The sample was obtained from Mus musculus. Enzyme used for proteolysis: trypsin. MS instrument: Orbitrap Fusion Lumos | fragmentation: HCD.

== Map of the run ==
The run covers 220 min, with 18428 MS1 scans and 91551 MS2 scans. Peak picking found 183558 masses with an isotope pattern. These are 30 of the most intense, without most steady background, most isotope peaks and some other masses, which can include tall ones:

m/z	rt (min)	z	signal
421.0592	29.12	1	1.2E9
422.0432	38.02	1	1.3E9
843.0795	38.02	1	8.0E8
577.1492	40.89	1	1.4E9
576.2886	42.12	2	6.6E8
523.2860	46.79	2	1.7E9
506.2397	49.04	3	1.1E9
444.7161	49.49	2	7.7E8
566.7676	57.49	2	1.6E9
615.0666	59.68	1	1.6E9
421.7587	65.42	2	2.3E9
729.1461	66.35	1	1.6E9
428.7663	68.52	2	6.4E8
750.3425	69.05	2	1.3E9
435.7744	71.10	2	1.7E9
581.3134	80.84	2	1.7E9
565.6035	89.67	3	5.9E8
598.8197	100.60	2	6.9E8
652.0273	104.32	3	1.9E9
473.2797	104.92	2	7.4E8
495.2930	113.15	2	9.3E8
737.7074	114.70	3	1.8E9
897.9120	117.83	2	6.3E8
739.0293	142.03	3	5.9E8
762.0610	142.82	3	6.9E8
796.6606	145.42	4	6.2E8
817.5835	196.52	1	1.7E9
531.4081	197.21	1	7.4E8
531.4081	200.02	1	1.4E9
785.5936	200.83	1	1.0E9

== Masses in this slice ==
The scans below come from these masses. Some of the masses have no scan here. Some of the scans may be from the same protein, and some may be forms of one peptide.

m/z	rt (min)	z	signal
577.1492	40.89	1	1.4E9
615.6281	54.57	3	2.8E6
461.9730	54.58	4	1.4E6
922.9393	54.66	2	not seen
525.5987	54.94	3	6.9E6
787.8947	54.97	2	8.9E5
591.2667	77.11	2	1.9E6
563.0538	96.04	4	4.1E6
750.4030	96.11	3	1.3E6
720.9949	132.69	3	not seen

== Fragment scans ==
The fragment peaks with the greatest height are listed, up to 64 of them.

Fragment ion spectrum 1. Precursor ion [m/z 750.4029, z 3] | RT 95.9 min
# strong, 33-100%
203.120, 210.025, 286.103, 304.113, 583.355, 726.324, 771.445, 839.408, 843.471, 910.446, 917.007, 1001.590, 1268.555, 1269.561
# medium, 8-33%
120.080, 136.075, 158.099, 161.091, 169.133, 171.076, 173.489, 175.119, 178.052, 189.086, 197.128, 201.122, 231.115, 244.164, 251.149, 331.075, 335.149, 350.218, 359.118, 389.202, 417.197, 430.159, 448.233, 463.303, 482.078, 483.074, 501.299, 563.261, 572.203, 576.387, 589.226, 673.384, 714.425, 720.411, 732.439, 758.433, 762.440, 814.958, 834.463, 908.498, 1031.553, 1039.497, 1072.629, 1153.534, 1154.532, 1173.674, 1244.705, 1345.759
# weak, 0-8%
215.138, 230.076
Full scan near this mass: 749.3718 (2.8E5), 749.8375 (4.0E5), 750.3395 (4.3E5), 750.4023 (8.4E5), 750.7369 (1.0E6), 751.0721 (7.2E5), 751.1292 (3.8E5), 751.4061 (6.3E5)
Sequences that fit:
#1 TSDIFGSPVTATAPLAHPNKPK - high
From: Jupiter microtubule associated homolog 2 (Jpt2, Q6PGH2)
Matched peaks: 304.113 b3, 1001.590 y9, 771.445 y15 2+, 917.007 y18 2+, 843.471 y17 2+, 286.103 b3-H2O, 583.355 y5, 1173.674 y11, 389.202 a4, 1072.629 y10, 201.122 VT internal, 1345.759 y13, 417.197 b4, 244.164 y2, 814.958 y16 2+, 1244.705 y12, 673.384 y13 2+, 161.091 a2, 169.133 PV-CO internal, 189.086 b2, 720.411 y6, 908.498 y18-NH3 2+, 762.440 y15-H2O 2+, 120.080 immonium F, 834.463 y17-H2O 2+, 171.076 b2-H2O, 197.128 PV internal, 501.299 y9 2+

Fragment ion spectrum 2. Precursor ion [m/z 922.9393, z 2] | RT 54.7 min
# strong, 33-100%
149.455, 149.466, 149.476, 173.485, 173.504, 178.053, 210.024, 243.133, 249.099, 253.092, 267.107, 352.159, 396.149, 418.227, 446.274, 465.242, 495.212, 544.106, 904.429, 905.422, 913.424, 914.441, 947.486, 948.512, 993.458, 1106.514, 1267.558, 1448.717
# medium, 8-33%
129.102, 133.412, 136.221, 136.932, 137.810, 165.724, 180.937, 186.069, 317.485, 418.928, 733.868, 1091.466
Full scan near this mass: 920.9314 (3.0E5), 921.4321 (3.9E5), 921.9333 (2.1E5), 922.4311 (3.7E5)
Sequences that fit:
#1 DHVLLC(+57.02)EGEDSKSDLK - fairly high
From: Jupiter microtubule associated homolog 2 (Jpt2, Q6PGH2)
Matched peaks: 253.092 b2, 352.159 b3, 465.242 b4, 1267.558 y11, 904.429 y8-NH3, 914.441 precursor-NH3 2+, 129.102 y1-H2O

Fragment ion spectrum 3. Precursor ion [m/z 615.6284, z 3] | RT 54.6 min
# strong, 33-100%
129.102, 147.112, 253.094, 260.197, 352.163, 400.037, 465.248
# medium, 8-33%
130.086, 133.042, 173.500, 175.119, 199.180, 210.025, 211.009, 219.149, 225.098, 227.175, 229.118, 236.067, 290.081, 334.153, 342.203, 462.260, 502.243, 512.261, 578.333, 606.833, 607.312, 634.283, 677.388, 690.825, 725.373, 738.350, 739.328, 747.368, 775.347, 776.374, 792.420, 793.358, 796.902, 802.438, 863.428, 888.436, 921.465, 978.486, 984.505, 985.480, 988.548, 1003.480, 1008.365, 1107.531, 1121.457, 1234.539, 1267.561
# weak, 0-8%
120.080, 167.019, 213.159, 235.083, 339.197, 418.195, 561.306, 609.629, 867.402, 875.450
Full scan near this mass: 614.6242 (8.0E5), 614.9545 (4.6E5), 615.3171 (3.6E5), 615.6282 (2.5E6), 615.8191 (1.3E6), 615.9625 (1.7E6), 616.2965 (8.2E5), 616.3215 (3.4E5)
Same neutral mass as scan 2, in a different charge state and at about the same time. The peaks in common include that scan's b2, b3, b4 and y11.
Sequences that fit:
#1 DHVLLC(+57.02)EGEDSKSDLK - high
From: Jupiter microtubule associated homolog 2 (Jpt2, Q6PGH2)
Matched peaks: 253.094 b2, 260.197 y2, 352.163 b3, 465.248 b4, 129.102 y1-H2O, 147.112 y1, 578.333 b5, 978.486 y9, 199.180 LL-CO internal, 792.420 y7, 747.368 y13 2+, 634.283 y11 2+, 690.825 y12 2+, 738.350 b6, 677.388 y6, 793.358 b14 2+, 1107.531 y10, 133.042 immonium C(cam), 796.902 y14 2+, 130.086 y1-NH3, 225.098 a2, 229.118 DL internal, 1267.561 y11, 227.175 LL internal, 290.081 C(+57.02)E internal, 462.260 y4, 334.153 b3-H2O, 921.465 y8, 213.159 VL internal, 339.197 y6 2+, 867.402 b7, 418.195 DSKS internal, 235.083 b2-H2O, 609.629 precursor-H2O 3+

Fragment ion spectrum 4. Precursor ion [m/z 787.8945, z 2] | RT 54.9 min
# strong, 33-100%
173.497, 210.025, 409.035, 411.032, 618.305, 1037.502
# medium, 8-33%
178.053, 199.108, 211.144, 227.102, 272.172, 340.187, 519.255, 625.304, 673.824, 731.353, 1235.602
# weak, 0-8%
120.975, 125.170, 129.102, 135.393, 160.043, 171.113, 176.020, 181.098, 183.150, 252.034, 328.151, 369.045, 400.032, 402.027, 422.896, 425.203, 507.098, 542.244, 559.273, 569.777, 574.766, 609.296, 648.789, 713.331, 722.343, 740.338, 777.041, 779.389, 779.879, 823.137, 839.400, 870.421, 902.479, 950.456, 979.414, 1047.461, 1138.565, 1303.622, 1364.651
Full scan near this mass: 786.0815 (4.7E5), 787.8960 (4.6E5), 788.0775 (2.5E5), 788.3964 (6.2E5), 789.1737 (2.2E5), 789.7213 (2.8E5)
Sequences that fit:
#1 IPEPTPTVDSHEPR - high
From: Jupiter microtubule associated homolog 2 (Jpt2, Q6PGH2)
Matched peaks: 618.305 y11 2+, 1235.602 y11, 519.255 y9 2+, 272.172 y2, 625.304 y5, 731.353 y13 2+, 340.187 b3, 211.144 b2, 673.824 y12-H2O 2+, 609.296 y11-H2O 2+, 740.338 y6, 1364.651 y12, 425.203 PEPT internal, 183.150 a2, 1303.622 b12, 839.400 y7, 569.777 y10 2+, 328.151 EPT internal, 722.343 y13-H2O 2+

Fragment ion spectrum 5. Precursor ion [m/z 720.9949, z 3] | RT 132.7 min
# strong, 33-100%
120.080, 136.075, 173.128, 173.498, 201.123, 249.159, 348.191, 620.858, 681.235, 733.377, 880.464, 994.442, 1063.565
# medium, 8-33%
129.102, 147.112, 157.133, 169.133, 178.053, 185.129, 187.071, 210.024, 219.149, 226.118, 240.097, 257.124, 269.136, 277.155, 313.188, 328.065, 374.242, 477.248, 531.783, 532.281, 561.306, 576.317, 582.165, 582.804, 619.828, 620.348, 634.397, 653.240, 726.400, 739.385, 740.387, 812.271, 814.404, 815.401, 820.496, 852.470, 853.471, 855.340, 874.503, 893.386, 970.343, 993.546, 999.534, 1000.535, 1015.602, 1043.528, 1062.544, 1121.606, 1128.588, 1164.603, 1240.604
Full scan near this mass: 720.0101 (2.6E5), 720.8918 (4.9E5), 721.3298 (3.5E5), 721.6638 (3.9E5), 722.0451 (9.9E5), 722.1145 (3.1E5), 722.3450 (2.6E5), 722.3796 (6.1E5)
Sequences that fit:
#1 C(+39.99)EHDGVMTGANGEVSFINIK - very low
From: Eukaryotic translation initiation factor 3 subunit D (Eif3d, O70194), if the peptide is right
Matched peaks: 120.080 immonium F, 681.235 b6, 820.496 y7, 147.112 y1, 129.102 y1-H2O, 582.165 b5, 812.271 b7, 653.240 a6, 374.242 y3, 970.343 b9, 634.397 y5

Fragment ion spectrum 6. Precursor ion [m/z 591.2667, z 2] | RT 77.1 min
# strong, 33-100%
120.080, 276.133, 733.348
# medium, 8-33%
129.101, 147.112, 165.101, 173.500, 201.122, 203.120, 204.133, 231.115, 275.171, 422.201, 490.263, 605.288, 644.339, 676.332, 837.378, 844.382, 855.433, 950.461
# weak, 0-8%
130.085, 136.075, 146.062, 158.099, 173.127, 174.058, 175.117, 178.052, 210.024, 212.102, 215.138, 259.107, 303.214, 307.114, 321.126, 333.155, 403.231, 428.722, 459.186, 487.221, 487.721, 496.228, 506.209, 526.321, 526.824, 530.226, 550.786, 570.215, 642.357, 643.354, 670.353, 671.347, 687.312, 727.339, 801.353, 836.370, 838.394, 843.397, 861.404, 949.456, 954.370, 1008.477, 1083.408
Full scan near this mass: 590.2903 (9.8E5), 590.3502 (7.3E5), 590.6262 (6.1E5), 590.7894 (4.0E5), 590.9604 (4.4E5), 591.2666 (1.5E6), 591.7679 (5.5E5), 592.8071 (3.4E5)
Sequences that fit:
#1 (+42.01)-MFQGADSQAGK - high
From: Jupiter microtubule associated homolog 2 (Jpt2, Q6PGH2)
Matched peaks: 733.348 y8, 120.080 immonium F, 276.133 FQ internal, 844.382 y9-NH3, 676.332 y7, 490.263 y5, 605.288 y6, 275.171 y3, 422.201 y9-H2O 2+, 129.101 y1-H2O, 147.112 y1, 204.133 y2, 321.126 b2, 861.404 y9, 506.209 b4, 496.228 y10-NH3 2+, 1008.477 y10, 333.155 FQG internal, 403.231 y4, 146.062 a1, 174.058 b1, 130.085 y1-NH3, 843.397 y9-H2O
Likely interfering peptide: HSTVFDNLPNPEDRK, charge 3, m/z 590.29; its peaks: 303.214 y2, 644.339 y5, 687.312 b6, 801.353 b7, 855.433 y7

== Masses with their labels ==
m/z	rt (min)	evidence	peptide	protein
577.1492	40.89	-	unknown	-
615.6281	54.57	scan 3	DHVLLC(+57.02)EGEDSKSDLK	Jpt2
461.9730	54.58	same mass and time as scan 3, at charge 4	DHVLLC(+57.02)EGEDSKSDLK	Jpt2
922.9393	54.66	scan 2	DHVLLC(+57.02)EGEDSKSDLK	Jpt2
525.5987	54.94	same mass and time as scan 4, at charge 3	IPEPTPTVDSHEPR	Jpt2
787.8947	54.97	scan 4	IPEPTPTVDSHEPR	Jpt2
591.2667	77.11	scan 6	(+42.01)-MFQGADSQAGK	Jpt2
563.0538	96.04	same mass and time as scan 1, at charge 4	TSDIFGSPVTATAPLAHPNKPK	Jpt2
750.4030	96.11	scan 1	TSDIFGSPVTATAPLAHPNKPK	Jpt2
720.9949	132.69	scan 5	C(+39.99)EHDGVMTGANGEVSFINIK (only a guess)	Eif3d, if the peptide is right

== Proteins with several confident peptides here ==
- Scans 1, 2, 3, 4 and 6: 4 peptides of Jupiter microtubule associated homolog 2 (Jpt2, Q6PGH2). These scans cover residues 1-11, 91-128 and 153-166 of its 190 residues.